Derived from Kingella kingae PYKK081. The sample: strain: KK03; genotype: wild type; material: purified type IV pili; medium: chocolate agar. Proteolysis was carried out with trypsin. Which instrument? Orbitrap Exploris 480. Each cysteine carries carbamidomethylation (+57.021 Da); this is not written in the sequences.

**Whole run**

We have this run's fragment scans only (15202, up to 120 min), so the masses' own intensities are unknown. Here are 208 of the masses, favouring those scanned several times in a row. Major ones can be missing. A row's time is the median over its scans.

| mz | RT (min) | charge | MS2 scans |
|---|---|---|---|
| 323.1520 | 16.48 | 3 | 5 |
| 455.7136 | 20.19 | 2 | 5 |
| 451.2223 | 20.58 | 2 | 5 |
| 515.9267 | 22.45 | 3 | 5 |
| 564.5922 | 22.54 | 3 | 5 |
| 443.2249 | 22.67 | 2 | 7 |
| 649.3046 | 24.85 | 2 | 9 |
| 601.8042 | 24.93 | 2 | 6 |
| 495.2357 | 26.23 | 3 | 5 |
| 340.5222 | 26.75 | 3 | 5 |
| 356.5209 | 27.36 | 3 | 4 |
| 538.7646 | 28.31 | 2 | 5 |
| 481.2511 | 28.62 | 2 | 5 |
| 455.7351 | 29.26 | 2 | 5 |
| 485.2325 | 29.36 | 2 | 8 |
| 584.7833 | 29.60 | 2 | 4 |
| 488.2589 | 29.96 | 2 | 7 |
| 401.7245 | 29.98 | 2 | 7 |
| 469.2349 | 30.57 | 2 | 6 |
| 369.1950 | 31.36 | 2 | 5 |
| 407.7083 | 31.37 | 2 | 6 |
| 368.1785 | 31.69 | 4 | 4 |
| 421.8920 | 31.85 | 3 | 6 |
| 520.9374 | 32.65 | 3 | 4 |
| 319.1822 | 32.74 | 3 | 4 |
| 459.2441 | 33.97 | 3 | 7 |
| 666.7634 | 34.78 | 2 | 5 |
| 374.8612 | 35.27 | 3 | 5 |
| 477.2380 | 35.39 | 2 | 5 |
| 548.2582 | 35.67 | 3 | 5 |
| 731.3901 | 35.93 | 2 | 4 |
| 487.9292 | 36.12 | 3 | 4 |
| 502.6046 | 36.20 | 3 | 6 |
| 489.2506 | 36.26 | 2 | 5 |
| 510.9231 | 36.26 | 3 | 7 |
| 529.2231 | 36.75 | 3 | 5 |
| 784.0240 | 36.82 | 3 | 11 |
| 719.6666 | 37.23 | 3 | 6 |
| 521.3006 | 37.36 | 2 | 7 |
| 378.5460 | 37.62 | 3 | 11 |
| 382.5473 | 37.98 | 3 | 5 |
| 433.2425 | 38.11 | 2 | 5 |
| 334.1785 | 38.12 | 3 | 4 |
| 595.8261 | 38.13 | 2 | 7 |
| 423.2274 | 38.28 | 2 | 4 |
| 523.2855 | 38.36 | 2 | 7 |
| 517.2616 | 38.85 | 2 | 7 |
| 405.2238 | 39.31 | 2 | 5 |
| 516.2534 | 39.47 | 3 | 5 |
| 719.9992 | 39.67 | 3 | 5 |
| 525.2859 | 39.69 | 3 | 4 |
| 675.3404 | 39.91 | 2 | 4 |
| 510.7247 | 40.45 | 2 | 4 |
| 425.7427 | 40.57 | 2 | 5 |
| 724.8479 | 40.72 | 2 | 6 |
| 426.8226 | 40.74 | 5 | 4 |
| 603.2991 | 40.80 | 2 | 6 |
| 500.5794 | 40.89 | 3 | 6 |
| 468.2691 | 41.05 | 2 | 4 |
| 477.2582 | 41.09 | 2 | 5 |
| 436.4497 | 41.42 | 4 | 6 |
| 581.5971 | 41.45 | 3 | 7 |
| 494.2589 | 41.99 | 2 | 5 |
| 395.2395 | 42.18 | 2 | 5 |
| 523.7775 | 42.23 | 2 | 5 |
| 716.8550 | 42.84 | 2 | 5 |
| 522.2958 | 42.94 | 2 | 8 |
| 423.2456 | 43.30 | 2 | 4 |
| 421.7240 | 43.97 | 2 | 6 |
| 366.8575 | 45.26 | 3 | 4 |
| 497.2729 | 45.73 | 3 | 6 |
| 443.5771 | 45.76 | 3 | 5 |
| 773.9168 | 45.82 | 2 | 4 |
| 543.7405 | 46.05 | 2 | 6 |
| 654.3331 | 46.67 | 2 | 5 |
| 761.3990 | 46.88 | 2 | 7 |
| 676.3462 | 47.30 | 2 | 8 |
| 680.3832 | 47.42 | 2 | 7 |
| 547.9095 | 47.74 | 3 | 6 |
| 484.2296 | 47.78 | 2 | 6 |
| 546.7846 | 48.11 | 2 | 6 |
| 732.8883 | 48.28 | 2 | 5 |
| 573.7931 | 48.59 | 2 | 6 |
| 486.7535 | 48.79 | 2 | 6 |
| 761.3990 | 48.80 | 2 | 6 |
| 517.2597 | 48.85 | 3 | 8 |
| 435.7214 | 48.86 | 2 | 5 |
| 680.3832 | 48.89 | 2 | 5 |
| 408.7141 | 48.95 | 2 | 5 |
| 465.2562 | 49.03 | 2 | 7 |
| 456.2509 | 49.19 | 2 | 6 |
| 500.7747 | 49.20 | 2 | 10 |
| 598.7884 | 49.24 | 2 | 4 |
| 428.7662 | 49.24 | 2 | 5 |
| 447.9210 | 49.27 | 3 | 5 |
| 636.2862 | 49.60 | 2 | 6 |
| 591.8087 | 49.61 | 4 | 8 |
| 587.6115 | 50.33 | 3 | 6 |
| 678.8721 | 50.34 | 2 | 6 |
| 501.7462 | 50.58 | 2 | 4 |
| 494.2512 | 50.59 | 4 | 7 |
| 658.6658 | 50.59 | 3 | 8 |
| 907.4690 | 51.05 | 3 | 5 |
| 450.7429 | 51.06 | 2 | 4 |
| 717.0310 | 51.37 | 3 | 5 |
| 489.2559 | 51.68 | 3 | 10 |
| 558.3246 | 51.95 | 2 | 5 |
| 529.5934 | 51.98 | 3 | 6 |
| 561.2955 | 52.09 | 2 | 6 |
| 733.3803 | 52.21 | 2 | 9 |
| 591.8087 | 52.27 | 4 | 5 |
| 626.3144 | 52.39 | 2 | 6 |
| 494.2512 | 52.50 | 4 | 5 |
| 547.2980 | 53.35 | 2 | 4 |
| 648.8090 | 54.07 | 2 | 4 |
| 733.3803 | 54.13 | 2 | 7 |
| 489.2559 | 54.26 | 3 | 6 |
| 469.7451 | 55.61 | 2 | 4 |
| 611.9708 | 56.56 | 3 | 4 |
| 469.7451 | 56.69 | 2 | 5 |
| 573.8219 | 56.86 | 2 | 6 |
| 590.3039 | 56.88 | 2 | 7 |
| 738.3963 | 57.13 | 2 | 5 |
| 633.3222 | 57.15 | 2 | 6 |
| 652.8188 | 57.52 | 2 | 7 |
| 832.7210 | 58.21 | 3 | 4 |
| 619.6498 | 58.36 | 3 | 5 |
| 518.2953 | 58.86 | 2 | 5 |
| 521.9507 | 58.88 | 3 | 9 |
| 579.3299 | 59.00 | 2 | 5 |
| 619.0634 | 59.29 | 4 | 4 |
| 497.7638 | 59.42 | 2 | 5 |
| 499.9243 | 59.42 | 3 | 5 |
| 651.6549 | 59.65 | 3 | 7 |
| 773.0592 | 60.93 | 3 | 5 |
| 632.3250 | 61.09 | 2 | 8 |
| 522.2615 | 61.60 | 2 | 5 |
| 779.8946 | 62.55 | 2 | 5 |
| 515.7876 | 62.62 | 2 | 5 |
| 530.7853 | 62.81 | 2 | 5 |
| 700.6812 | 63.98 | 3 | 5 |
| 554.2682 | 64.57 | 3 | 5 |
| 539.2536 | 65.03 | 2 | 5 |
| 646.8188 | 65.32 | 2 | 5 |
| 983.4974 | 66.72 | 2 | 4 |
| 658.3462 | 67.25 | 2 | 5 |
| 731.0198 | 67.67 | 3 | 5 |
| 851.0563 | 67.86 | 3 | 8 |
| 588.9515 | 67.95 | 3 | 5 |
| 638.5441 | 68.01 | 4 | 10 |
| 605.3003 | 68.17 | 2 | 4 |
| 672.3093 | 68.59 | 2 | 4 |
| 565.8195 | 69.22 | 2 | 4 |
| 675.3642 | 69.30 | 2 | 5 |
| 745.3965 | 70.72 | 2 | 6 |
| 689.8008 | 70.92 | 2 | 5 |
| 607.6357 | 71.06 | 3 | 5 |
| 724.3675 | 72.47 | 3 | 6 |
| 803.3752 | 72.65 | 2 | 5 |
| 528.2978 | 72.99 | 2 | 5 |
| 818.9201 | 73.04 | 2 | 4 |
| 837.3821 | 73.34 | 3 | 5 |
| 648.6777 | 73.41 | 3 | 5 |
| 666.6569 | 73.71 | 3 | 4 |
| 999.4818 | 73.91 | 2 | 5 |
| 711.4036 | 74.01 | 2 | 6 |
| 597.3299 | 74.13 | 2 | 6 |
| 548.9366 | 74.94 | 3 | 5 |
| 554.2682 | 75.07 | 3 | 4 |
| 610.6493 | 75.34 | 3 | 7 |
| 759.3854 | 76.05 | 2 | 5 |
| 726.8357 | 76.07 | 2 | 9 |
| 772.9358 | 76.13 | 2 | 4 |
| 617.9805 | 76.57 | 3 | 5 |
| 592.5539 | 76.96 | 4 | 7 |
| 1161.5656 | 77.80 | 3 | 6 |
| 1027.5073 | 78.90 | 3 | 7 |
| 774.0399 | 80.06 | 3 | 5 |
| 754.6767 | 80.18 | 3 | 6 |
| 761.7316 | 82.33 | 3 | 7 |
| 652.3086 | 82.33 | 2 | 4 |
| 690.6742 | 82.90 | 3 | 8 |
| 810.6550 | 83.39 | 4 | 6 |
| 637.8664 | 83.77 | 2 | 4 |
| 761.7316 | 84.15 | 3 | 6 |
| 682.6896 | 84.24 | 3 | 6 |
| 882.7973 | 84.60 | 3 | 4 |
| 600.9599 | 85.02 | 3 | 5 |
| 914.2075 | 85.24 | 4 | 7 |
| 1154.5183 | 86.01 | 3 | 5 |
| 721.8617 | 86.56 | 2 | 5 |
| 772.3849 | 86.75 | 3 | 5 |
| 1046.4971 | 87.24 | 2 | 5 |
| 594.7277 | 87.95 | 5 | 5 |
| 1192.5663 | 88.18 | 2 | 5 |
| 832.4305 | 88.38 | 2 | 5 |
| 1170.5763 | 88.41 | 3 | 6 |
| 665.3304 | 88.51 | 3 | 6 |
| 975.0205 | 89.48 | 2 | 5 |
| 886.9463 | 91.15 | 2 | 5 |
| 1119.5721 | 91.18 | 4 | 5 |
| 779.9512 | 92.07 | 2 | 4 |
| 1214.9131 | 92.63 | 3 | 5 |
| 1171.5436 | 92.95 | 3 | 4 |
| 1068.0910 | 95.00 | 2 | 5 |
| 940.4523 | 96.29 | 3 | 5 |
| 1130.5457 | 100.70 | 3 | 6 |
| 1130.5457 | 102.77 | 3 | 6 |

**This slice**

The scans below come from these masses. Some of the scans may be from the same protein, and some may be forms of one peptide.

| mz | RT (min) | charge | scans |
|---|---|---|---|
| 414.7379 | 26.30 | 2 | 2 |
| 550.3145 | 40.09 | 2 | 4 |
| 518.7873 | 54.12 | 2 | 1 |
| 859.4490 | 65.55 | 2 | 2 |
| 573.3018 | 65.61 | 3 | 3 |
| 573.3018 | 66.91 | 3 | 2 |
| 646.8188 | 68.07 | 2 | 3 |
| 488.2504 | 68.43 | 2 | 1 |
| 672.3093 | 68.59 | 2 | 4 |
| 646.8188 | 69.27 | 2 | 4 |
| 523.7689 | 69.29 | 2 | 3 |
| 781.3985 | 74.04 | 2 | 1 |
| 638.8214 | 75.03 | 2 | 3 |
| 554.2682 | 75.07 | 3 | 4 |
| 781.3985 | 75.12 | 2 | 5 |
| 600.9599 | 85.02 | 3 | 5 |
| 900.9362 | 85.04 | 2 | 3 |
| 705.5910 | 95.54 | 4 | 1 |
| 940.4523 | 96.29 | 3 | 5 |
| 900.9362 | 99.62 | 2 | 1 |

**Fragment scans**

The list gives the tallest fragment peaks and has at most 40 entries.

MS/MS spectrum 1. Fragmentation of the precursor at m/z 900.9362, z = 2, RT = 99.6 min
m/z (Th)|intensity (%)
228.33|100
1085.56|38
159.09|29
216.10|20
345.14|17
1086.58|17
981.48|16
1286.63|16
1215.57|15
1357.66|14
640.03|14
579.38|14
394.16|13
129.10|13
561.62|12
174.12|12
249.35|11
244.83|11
ID: SQEVAASFAYDVSDALK
Probability correct: 90%
Source protein: Porin (porB_2, A0AAX2J0L4)
Annotated peaks:
129.10: y1-H2O
216.10: b2
345.14: b3
981.48: y9
1215.57: y11
1286.63: y12
1357.66: y13

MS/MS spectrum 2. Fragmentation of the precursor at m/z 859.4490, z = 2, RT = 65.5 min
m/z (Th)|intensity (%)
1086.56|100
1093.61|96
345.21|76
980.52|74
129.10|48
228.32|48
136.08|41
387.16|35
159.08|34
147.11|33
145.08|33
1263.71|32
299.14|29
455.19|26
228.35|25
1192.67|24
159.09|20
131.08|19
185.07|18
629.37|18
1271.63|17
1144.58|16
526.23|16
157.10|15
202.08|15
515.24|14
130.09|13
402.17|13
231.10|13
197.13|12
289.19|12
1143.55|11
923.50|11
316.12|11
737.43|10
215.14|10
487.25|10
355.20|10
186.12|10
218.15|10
ID: YYQAVIGADYALSKR
Probability correct: 90%
Source protein: Porin (porB_2, A0AAX2J0L4)
Annotated peaks:
136.08: imm(Y)
299.14: a2
455.19: b3
526.23: b4
737.43: y6
923.50: y8
980.52: y9
1093.61: y10
1192.67: y11
1263.71: y12

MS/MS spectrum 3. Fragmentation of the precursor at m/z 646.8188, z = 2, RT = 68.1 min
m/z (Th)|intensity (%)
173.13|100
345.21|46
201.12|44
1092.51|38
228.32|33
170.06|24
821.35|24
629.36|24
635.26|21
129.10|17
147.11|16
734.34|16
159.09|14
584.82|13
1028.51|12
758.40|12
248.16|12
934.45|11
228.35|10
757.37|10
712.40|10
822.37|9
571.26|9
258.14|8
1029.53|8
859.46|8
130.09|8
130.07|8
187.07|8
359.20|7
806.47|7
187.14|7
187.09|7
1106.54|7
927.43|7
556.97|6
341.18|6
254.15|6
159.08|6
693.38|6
ID: TVGTLSVGM[Oxidation]GHAF
Probability correct: 99%
Source protein: Porin (porB_2, A0AAX2J0L4)
Annotated peaks:
159.08: int GT
173.13: a2
201.12: b2
258.14: b3
341.18: b4-H2O
359.20: b4
571.26: y6-CH4SO
635.26: y6
734.34: y7
821.35: y8
934.45: y9
1028.51: y11-CH4SO
1092.51: y11

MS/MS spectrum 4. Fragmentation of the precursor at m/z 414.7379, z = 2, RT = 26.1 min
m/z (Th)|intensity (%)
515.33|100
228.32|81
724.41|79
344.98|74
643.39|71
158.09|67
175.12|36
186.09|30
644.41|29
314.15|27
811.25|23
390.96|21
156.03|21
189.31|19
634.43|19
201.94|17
ID: NAQVGAIR
Probability correct: 55%
Source protein: Porin (porB_2, A0AAX2J0L4), if the peptide is right
Annotated peaks:
158.09: a2
175.12: y1
186.09: b2
314.15: b3
515.33: y5
643.39: y6

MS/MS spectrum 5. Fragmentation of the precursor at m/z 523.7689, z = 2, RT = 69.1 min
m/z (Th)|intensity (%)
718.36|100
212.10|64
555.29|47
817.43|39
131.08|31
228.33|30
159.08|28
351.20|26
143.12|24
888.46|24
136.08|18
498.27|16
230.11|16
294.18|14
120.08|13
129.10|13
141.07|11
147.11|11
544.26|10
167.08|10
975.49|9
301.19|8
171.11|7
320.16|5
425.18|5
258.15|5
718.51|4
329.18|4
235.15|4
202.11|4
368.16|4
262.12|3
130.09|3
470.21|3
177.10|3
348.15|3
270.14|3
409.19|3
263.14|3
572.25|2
ID: ASAVYGFGFK
Probability correct: 99%
Source protein: Porin (porB_2, A0AAX2J0L4)
Annotated peaks:
120.08: imm(F)
129.10: y1-H2O
130.09: y1-NH3
131.08: a2
136.08: imm(Y)
141.07: b2-H2O
143.12: int AV-CO
147.11: y1
159.08: b2
171.11: int AV
212.10: b3-H2O
230.11: b3
235.15: int VY-CO
258.15: int SAV
262.12: int GFG
263.14: int VY
294.18: y2
301.19: a4
320.16: int VYG
329.18: b4
351.20: y3
368.16: int YGF
409.19: int GFGF
425.18: int YGFG
498.27: y4
555.29: y5
718.36: y6
817.43: y7
888.46: y8
975.49: y9

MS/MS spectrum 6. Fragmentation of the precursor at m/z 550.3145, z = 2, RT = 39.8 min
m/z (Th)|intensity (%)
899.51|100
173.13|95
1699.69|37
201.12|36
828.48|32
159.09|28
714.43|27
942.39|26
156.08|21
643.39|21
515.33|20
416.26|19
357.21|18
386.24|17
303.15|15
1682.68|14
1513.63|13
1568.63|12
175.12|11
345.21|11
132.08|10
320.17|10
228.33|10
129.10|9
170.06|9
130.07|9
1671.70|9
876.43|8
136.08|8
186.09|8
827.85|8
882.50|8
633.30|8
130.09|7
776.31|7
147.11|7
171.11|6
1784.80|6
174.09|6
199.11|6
ID: TVANAQVGAIR
Probability correct: 99%
Source protein: Porin (porB_2, A0AAX2J0L4)
Annotated peaks:
171.11: int VA
173.13: a2
175.12: y1
186.09: int AN
201.12: b2
416.26: y4
515.33: y5
643.39: y6
714.43: y7
899.51: y9

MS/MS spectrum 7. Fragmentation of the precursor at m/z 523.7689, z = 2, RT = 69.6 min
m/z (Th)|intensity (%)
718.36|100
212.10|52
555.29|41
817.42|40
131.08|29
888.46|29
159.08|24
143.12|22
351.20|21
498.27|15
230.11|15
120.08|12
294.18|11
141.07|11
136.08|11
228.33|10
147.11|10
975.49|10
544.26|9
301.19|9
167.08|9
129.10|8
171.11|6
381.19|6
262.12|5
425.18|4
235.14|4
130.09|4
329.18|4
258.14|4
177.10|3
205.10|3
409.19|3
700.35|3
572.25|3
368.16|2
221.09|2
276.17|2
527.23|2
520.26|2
Same precursor as scan 5. The peaks in common include scan 5's y2, y3, y4, y5, y6, y7, y8 and y9.
ID: ASAVYGFGFK
Probability correct: 99%
Source protein: Porin (porB_2, A0AAX2J0L4)
Annotated peaks:
120.08: imm(F)
129.10: y1-H2O
130.09: y1-NH3
131.08: a2
136.08: imm(Y)
141.07: b2-H2O
143.12: int AV-CO
147.11: y1
159.08: b2
171.11: int AV
177.10: int GF-CO
205.10: int GF
212.10: b3-H2O
221.09: int YG
230.11: b3
258.14: int SAV
262.12: int GFG
276.17: y2-H2O
294.18: y2
301.19: a4
329.18: b4
351.20: y3
368.16: int YGF
409.19: int GFGF
425.18: int YGFG
498.27: y4
555.29: y5
718.36: y6
817.42: y7
888.46: y8
975.49: y9

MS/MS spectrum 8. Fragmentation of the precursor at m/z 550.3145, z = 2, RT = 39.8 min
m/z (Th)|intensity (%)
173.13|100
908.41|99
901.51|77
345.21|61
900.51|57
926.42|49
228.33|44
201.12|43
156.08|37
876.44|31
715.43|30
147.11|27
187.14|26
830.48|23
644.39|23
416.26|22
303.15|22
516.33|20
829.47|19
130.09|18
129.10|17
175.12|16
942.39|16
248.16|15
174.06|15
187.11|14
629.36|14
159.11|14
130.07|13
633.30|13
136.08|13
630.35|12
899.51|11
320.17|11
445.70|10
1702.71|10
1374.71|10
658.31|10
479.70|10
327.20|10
The same precursor as scan 6 and at about the same time. Recurring here: scan 6's b2, y1, y4 and y9.
ID: TVANAQVGAIR
Probability correct: 90%
Source protein: Porin (porB_2, A0AAX2J0L4)
Annotated peaks:
173.13: a2
175.12: y1
201.12: b2
416.26: y4
899.51: y9

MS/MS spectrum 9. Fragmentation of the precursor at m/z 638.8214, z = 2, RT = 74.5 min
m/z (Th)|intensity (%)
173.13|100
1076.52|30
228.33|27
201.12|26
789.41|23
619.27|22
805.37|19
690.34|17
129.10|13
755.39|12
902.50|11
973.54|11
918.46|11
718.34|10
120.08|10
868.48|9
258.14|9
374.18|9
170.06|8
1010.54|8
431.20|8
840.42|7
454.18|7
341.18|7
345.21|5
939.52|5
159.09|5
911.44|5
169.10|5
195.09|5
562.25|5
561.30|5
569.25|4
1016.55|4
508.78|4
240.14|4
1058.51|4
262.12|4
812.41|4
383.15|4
Relative to scan 3, this peptide measures about 15.99 Da lighter. Shared peaks include scan 3's b2 and b3. Shifted by that mass: that scan's y6 to 619.27, y7 to 718.34, y8 to 805.37, y9 to 918.46, y11 to 1076.52.
ID: TVGTLSVGMGHAF
Probability correct: 99%
Source protein: Porin (porB_2, A0AAX2J0L4)
Annotated peaks:
120.08: imm(F)
173.13: a2
195.09: int GH
201.12: b2
240.14: b3-H2O
258.14: b3
341.18: b4-H2O
374.18: y3
383.15: int GMGH
431.20: y4
562.25: y5
619.27: y6
718.34: y7
805.37: y8
918.46: y9
1058.51: y11-H2O
1076.52: y11
Probably co-isolated: KPATVEELAALVEEERK (3+, m/z 638.02): y4 561.30, y5 690.34, b7 755.39, y6 789.41, b8 868.48, y7 902.50, b9 939.52, y8 973.54

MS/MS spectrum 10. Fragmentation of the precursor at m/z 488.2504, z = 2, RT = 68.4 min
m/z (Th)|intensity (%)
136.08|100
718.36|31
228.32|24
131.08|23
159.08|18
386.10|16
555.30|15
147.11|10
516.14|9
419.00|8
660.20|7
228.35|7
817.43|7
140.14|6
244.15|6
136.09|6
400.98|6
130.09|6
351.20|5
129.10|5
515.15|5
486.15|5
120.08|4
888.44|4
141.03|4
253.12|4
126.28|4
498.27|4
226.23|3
Compared with scan 5, the neutral mass is about 71.04 Da lighter. Recurring here: that scan's y1, y3, y4, y5, y6 and y7. Moved by the same mass: that scan's b3 to 159.08 (b2 here).
ID: SAVYGFGFK
Probability correct: 99%
Source protein: Porin (porB_2, A0AAX2J0L4)
Annotated peaks:
120.08: imm(F)
129.10: y1-H2O
130.09: y1-NH3
131.08: a2
136.08: imm(Y)
147.11: y1
159.08: b2
351.20: y3
498.27: y4
555.30: y5
718.36: y6
817.43: y7

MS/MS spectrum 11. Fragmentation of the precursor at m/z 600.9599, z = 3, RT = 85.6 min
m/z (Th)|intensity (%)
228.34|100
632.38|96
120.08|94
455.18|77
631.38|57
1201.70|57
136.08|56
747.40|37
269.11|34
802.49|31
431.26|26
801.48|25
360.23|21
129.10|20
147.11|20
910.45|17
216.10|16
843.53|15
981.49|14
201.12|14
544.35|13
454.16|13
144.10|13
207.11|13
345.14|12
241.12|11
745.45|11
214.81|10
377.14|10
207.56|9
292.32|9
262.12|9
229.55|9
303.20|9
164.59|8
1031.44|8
Same neutral mass as scan 1, in a different charge state, but 14 min earlier. Recurring here: scan 1's b2, b3 and y9.
ID: SQEVAASFAYDVSDALK
Probability correct: 90%
Source protein: Porin (porB_2, A0AAX2J0L4)
Annotated peaks:
120.08: imm(F)
129.10: y1-H2O
136.08: imm(Y)
147.11: y1
216.10: b2
345.14: b3
747.40: y7
910.45: y8
981.49: y9

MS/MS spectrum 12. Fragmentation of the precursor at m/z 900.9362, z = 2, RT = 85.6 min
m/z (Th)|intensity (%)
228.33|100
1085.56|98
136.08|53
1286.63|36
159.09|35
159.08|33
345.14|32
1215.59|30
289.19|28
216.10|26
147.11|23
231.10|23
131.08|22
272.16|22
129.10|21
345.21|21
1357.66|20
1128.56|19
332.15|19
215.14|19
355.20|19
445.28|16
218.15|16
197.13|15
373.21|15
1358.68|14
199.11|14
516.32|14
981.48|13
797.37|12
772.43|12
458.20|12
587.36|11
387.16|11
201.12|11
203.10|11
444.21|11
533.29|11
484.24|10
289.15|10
Same precursor as scan 1, but 14 min earlier. Recurring here: scan 1's b2, b3, y9, y11, y12 and y13.
ID: SQEVAASFAYDVSDALK
Probability correct: 98%
Source protein: Porin (porB_2, A0AAX2J0L4)
Annotated peaks:
129.10: y1-H2O
136.08: imm(Y)
147.11: y1
216.10: b2
345.14: b3
444.21: b4
533.29: y5
981.48: y9
1128.56: y10
1215.59: y11
1286.63: y12
1357.66: y13

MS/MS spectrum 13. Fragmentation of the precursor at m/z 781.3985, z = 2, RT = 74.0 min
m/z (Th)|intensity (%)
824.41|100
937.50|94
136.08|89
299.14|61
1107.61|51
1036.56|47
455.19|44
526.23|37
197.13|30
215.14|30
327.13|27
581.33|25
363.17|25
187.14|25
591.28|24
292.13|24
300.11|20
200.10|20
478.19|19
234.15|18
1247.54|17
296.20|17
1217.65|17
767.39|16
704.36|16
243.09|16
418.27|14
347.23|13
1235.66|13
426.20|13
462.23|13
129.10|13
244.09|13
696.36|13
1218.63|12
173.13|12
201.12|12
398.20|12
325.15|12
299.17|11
Against scan 2, the neutral mass is about 156.10 Da lighter. The peaks in common include scan 2's b3 and b4. Shifted by that mass: that scan's y6 to 581.33 (y5 here), y8 to 767.39 (y7 here), y9 to 824.41 (y8 here), y10 to 937.50 (y9 here), y11 to 1036.56 (y10 here).
ID: YYQAVIGADYALSK
Probability correct: 99%
Source protein: Porin (porB_2, A0AAX2J0L4)
Annotated peaks:
129.10: y1-H2O
136.08: imm(Y)
173.13: int LS-CO
200.10: int QA
201.12: int LS
234.15: y2
244.09: int GAD
292.13: int YQ
299.14: a2
299.17: int QAV
327.13: b2
347.23: y3
363.17: int YQA
418.27: y4
455.19: b3
462.23: int YQAV
526.23: b4
581.33: y5
696.36: y6
767.39: y7
824.41: y8
937.50: y9
1036.56: y10
1107.61: y11
1217.65: y12-H2O
1218.63: y12-NH3
1235.66: y12

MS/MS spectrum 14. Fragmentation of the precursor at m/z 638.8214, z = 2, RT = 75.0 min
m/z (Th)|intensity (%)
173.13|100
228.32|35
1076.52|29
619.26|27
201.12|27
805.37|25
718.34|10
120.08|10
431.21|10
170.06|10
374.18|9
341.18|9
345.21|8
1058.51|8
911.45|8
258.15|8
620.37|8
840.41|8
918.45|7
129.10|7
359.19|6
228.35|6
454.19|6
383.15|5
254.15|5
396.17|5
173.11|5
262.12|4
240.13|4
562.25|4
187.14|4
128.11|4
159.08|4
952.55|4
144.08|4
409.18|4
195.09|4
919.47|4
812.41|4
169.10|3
Same precursor as scan 9. Shared peaks include that scan's y3, y4, y5, y6, y7, y8, y9 and y11.
ID: TVGTLSVGMGHAF
Probability correct: 99%
Source protein: Porin (porB_2, A0AAX2J0L4)
Annotated peaks:
120.08: imm(F)
159.08: int GT
173.13: a2
195.09: int GH
201.12: b2
240.13: b3-H2O
258.15: b3
341.18: b4-H2O
359.19: b4
374.18: y3
383.15: int GMGH
431.21: y4
562.25: y5
619.26: y6
718.34: y7
805.37: y8
918.45: y9
1058.51: y11-H2O
1076.52: y11

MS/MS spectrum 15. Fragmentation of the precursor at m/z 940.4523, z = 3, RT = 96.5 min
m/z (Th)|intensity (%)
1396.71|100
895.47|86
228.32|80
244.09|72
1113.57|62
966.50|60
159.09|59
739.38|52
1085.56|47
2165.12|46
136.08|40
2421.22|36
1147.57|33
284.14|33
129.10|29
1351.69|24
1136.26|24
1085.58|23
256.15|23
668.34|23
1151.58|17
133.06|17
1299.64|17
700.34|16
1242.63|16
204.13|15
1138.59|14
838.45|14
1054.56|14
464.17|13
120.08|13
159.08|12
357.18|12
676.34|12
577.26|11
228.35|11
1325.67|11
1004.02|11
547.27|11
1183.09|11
ID: DGYQIVAQAGYDAAPWFAGVAYQTTR
Probability correct: 90%
Source protein: Porin (porB_2, A0AAX2J0L4)
Annotated peaks:
120.08: imm(F)
136.08: imm(Y)
159.09: imm(W)
256.15: int PW-CO
284.14: int PW
464.17: b4
577.26: b5
668.34: y5
676.34: b6
739.38: y6
838.45: y7
895.47: y8
966.50: y9
1113.57: y10
1242.63: y23²⁺
1299.64: y11
1396.71: y12

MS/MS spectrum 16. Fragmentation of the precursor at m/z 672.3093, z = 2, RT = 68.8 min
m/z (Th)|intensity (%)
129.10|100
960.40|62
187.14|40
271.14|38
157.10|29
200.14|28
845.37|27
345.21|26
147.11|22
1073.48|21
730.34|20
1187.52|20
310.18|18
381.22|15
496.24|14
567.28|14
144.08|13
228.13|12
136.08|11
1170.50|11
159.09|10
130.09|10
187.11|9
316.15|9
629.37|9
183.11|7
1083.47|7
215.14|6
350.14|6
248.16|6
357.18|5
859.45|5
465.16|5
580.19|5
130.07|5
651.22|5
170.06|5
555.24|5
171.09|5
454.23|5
ID: GVNLDDYADAYK
Probability correct: 99%
Source protein: Porin (porB_2, A0AAX2J0L4)
Annotated peaks:
129.10: a2
130.09: y1-NH3
136.08: imm(Y)
147.11: y1
157.10: b2
200.14: int NL-CO
228.13: int NL
271.14: b3
310.18: y2
350.14: int DYA
381.22: y3
465.16: int DDYA
496.24: y4
567.28: y5
730.34: y6
845.37: y7
960.40: y8
1073.48: y9
1170.50: y10-NH3
1187.52: y10

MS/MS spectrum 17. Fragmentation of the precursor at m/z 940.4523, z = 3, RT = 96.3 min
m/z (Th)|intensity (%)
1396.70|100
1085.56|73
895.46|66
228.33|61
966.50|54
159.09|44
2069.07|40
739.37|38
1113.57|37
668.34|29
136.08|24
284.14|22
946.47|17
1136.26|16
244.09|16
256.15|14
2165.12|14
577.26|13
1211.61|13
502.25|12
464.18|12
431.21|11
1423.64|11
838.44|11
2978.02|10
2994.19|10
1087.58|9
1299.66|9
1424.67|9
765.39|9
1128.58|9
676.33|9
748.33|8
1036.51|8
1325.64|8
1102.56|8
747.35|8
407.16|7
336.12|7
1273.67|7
Same precursor as scan 15 and at about the same time. Recurring here: scan 15's y5, y6, y7, y8, y9, y10, y11 and y12.
ID: DGYQIVAQAGYDAAPWFAGVAYQTTR
Probability correct: 99%
Source protein: Porin (porB_2, A0AAX2J0L4)
Annotated peaks:
136.08: imm(Y)
159.09: imm(W)
256.15: int PW-CO
284.14: int PW
336.12: b3
431.21: int PWF
464.18: b4
502.25: int APWF
577.26: b5
668.34: y5
676.33: b6
739.37: y6
747.35: b7
838.44: y7
895.46: y8
946.47: b9
966.50: y9
1113.57: y10
1299.66: y11
1396.70: y12
1423.64: b14

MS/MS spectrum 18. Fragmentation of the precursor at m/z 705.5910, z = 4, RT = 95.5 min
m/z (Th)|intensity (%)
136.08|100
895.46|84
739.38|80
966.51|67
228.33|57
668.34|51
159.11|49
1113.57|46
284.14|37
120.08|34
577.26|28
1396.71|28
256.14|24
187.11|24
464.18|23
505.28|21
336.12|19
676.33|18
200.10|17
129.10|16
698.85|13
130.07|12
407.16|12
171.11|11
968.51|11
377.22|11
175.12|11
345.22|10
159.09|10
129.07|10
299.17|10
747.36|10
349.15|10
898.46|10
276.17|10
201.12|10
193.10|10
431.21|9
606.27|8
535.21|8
Same neutral mass as scan 15, in a different charge state. Shared peaks include that scan's b5, b6, y5, y6, y8, y9, y10 and y12.
ID: DGYQIVAQAGYDAAPWFAGVAYQTTR
Probability correct: 99%
Source protein: Porin (porB_2, A0AAX2J0L4)
Annotated peaks:
120.08: imm(F)
129.07: int AG
136.08: imm(Y)
171.11: int VA
175.12: y1
200.10: int AQ
256.14: int PW-CO
276.17: y2
284.14: int PW
299.17: int VAQ
336.12: b3
349.15: int GYQ
377.22: y3
407.16: int AGYD
431.21: int PWF
464.18: b4
505.28: y4
577.26: b5
668.34: y5
676.33: b6
698.85: y12²⁺
739.38: y6
747.36: b7
895.46: y8
966.51: y9
1113.57: y10
1396.71: y12

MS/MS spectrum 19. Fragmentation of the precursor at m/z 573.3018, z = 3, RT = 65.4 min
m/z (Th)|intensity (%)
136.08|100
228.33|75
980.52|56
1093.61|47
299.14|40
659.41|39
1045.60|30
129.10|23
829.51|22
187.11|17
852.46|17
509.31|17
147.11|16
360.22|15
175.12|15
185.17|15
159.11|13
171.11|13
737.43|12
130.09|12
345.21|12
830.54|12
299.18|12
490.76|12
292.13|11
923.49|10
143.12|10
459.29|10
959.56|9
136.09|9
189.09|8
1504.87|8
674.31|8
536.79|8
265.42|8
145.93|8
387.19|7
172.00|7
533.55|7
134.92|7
Same neutral mass as scan 2, at another charge and at about the same time. Recurring here: that scan's y6, y8, y9 and y10.
ID: YYQAVIGADYALSKR
Probability correct: 90%
Source protein: Porin (porB_2, A0AAX2J0L4)
Annotated peaks:
136.08: imm(Y)
175.12: y1
299.14: a2
490.76: y9²⁺
737.43: y6
852.46: y7
923.49: y8
980.52: y9
1093.61: y10

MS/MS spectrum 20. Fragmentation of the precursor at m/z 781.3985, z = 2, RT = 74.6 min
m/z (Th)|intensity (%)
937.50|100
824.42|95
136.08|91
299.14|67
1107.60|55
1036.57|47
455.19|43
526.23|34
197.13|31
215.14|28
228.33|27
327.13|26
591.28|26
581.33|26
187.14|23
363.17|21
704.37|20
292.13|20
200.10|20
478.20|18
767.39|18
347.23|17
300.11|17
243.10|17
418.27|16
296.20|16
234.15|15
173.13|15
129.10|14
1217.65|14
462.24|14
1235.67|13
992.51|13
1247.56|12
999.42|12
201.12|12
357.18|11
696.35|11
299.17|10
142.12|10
The same precursor as scan 13. The peaks in common include that scan's y5, y6, y7, y8, y9, y10, y11 and y12.
ID: YYQAVIGADYALSK
Probability correct: 99%
Source protein: Porin (porB_2, A0AAX2J0L4)
Annotated peaks:
129.10: y1-H2O
136.08: imm(Y)
173.13: int LS-CO
200.10: int QA
201.12: int LS
234.15: y2
292.13: int YQ
299.14: a2
299.17: int QAV
327.13: b2
347.23: y3
363.17: int YQA
418.27: y4
455.19: b3
462.24: int YQAV
526.23: b4
581.33: y5
696.35: y6
767.39: y7
824.42: y8
937.50: y9
1036.57: y10
1107.60: y11
1217.65: y12-H2O
1235.67: y12

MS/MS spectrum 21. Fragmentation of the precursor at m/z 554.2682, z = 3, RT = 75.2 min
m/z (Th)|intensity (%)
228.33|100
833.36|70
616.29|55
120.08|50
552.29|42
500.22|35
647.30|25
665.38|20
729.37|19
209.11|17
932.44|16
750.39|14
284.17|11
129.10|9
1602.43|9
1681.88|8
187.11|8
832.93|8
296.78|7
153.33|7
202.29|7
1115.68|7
ID: HASGFFADVLGGM[Oxidation]AHK
Probability correct: 90%
Source protein: Porin (porB_2, A0AAX2J0L4)
Annotated peaks:
120.08: imm(F)
129.10: y1-H2O
209.11: b2
284.17: y2
500.22: b5
552.29: y6-CH4SO
616.29: y6
647.30: b6
665.38: y7-CH4SO
729.37: y7
833.36: b8
932.44: b9

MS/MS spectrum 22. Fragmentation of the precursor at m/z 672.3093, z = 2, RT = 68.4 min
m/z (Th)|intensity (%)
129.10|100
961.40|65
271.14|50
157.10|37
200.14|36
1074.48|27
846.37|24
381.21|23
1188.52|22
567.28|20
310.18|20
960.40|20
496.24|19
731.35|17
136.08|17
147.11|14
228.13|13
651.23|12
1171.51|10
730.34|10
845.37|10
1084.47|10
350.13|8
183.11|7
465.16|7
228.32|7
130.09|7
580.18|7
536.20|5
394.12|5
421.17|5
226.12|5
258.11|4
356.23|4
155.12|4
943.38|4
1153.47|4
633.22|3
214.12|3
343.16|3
The same precursor as scan 16 and at about the same time. The peaks in common include that scan's y1, y2, y3, y4, y5, y6, y7 and y8.
ID: GVNLDDYADAYK
Probability correct: 99%
Source protein: Porin (porB_2, A0AAX2J0L4)
Annotated peaks:
129.10: a2
130.09: y1-NH3
136.08: imm(Y)
147.11: y1
157.10: b2
200.14: int NL-CO
214.12: int VN
228.13: int NL
258.11: int ADA
271.14: b3
310.18: y2
343.16: int NLD
350.13: int DYA
381.21: y3
394.12: int DDY
421.17: int YADA
465.16: int DDYA
496.24: y4
567.28: y5
730.34: y6
845.37: y7
960.40: y8

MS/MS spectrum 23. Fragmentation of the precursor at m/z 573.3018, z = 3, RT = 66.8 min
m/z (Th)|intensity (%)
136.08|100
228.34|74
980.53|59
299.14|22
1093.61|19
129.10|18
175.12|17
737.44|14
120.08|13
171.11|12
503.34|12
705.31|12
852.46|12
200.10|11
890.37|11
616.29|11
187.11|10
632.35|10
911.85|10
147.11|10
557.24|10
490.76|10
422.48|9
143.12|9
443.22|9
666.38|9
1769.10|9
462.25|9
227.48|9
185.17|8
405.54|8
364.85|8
Same precursor as scan 19. The peaks in common include that scan's y1, y6, y7, y9, y9²⁺ and y10.
ID: YYQAVIGADYALSKR
Probability correct: 99%
Source protein: Porin (porB_2, A0AAX2J0L4)
Annotated peaks:
136.08: imm(Y)
143.12: int AV-CO
171.11: int AV
175.12: y1
200.10: int QA
299.14: a2
462.25: y8²⁺
490.76: y9²⁺
503.34: y4
632.35: y12²⁺
737.44: y6
852.46: y7
980.53: y9
1093.61: y10

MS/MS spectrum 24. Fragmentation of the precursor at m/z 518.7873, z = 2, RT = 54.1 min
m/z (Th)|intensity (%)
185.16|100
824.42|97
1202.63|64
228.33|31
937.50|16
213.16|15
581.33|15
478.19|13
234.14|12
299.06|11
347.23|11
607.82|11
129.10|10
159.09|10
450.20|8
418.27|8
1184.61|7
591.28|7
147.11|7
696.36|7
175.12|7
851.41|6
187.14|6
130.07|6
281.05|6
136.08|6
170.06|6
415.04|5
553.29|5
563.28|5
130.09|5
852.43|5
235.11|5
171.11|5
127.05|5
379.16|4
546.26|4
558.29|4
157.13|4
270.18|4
Against scan 13, this peptide measures about 525.22 Da lighter. The peaks in common include that scan's y2, y3, y4, y5, y6, y8 and y9.
ID: VIGADYALSK
Probability correct: 99%
Source protein: Porin (porB_2, A0AAX2J0L4)
Annotated peaks:
129.10: y1-H2O
130.09: y1-NH3
136.08: imm(Y)
147.11: y1
171.11: int IG
185.16: a2
213.16: b2
234.14: y2
235.11: int YA
270.18: b3
347.23: y3
418.27: y4
581.33: y5
696.36: y6
824.42: y8
937.50: y9

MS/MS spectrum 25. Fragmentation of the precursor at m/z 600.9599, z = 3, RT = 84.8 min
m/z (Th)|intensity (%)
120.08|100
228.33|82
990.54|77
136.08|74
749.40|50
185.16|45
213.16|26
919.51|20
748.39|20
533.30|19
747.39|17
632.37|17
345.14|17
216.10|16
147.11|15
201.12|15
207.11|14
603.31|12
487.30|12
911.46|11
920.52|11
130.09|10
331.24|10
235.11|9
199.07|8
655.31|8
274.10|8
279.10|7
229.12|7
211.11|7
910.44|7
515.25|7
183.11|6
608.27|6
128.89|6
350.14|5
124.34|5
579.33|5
Same precursor as scan 11. The peaks in common include that scan's b2, b3, y1 and y7.
ID: SQEVAASFAYDVSDALK
Probability correct: 99%
Source protein: Porin (porB_2, A0AAX2J0L4)
Annotated peaks:
120.08: imm(F)
130.09: y1-NH3
136.08: imm(Y)
147.11: y1
199.07: b2-NH3
201.12: int EV-CO
207.11: int SF-CO
216.10: b2
229.12: int EV
235.11: int SF
274.10: int SDA
279.10: int YD
331.24: y3
345.14: b3
350.14: int AYD
515.25: b5
533.30: y5
632.37: y6
655.31: b7-H2O
747.39: y7
Probably co-isolated: VLAGLFDIAQR (2+, m/z 601.85): b2 213.16, y4 487.30, y6 749.40, y8 919.51, y9 990.54

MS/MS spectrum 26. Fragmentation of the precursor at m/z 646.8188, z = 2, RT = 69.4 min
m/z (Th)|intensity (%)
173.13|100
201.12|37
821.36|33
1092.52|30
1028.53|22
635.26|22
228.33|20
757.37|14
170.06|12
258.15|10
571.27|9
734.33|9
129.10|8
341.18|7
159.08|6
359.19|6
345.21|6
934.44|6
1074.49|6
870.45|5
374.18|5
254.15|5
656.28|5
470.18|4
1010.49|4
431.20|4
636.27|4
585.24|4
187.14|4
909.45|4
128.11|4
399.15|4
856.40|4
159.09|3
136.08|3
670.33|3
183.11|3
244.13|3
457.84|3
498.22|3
Same precursor as scan 3. The peaks in common include that scan's b2, b3, b4, y6, y7, y8, y9 and y11.
ID: TVGTLSVGM[Oxidation]GHAF
Probability correct: 99%
Source protein: Porin (porB_2, A0AAX2J0L4)
Annotated peaks:
159.08: int GT
173.13: a2
183.11: b2-H2O
201.12: b2
244.13: int SVG
258.15: b3
341.18: b4-H2O
359.19: b4
374.18: y3
399.15: int GM[Oxidation]GH
431.20: y4
571.27: y6-CH4SO
635.26: y6
670.33: y7-CH4SO
734.33: y7
757.37: y8-CH4SO
821.36: y8
870.45: y9-CH4SO
934.44: y9
1092.52: y11

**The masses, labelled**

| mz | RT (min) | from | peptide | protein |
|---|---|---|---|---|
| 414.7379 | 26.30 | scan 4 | NAQVGAIR (uncertain) | Porin (A0AAX2J0L4), if the peptide is right |
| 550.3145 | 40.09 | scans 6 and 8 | TVANAQVGAIR | Porin (A0AAX2J0L4) |
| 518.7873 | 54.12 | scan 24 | VIGADYALSK | Porin (A0AAX2J0L4) |
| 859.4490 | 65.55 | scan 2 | YYQAVIGADYALSKR | Porin (A0AAX2J0L4) |
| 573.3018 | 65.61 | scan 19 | YYQAVIGADYALSKR | Porin (A0AAX2J0L4) |
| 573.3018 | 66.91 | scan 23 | YYQAVIGADYALSKR | Porin (A0AAX2J0L4) |
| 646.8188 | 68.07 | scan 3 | TVGTLSVGM[Oxidation]GHAF | Porin (A0AAX2J0L4) |
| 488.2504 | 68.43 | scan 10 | SAVYGFGFK | Porin (A0AAX2J0L4) |
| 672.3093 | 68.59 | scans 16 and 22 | GVNLDDYADAYK | Porin (A0AAX2J0L4) |
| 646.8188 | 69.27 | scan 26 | TVGTLSVGM[Oxidation]GHAF | Porin (A0AAX2J0L4) |
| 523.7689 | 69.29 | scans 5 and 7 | ASAVYGFGFK | Porin (A0AAX2J0L4) |
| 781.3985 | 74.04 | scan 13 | YYQAVIGADYALSK | Porin (A0AAX2J0L4) |
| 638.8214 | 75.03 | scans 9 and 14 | TVGTLSVGMGHAF | Porin (A0AAX2J0L4) |
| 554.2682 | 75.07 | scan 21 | HASGFFADVLGGM[Oxidation]AHK | Porin (A0AAX2J0L4) |
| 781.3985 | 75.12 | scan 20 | YYQAVIGADYALSK | Porin (A0AAX2J0L4) |
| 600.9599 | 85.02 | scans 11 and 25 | SQEVAASFAYDVSDALK | Porin (A0AAX2J0L4) |
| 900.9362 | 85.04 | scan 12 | SQEVAASFAYDVSDALK | Porin (A0AAX2J0L4) |
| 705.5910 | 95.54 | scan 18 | DGYQIVAQAGYDAAPWFAGVAYQTTR | Porin (A0AAX2J0L4) |
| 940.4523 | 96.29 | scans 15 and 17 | DGYQIVAQAGYDAAPWFAGVAYQTTR | Porin (A0AAX2J0L4) |
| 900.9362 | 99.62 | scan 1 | SQEVAASFAYDVSDALK | Porin (A0AAX2J0L4) |

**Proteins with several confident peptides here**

- Scans 1, 2, 3, 5, 6, 7, 8, 9, 10, 11, 12, 13, 14, 15, 16, 17, 18, 19, 20, 21, 22, 23, 24, 25 and 26: 11 peptides of Porin (porB_2, A0AAX2J0L4). These scans cover residues 184-199, 206-260, 263-272, 285-310 and 320-332 of its 332 residues. Scan 4 may belong here too.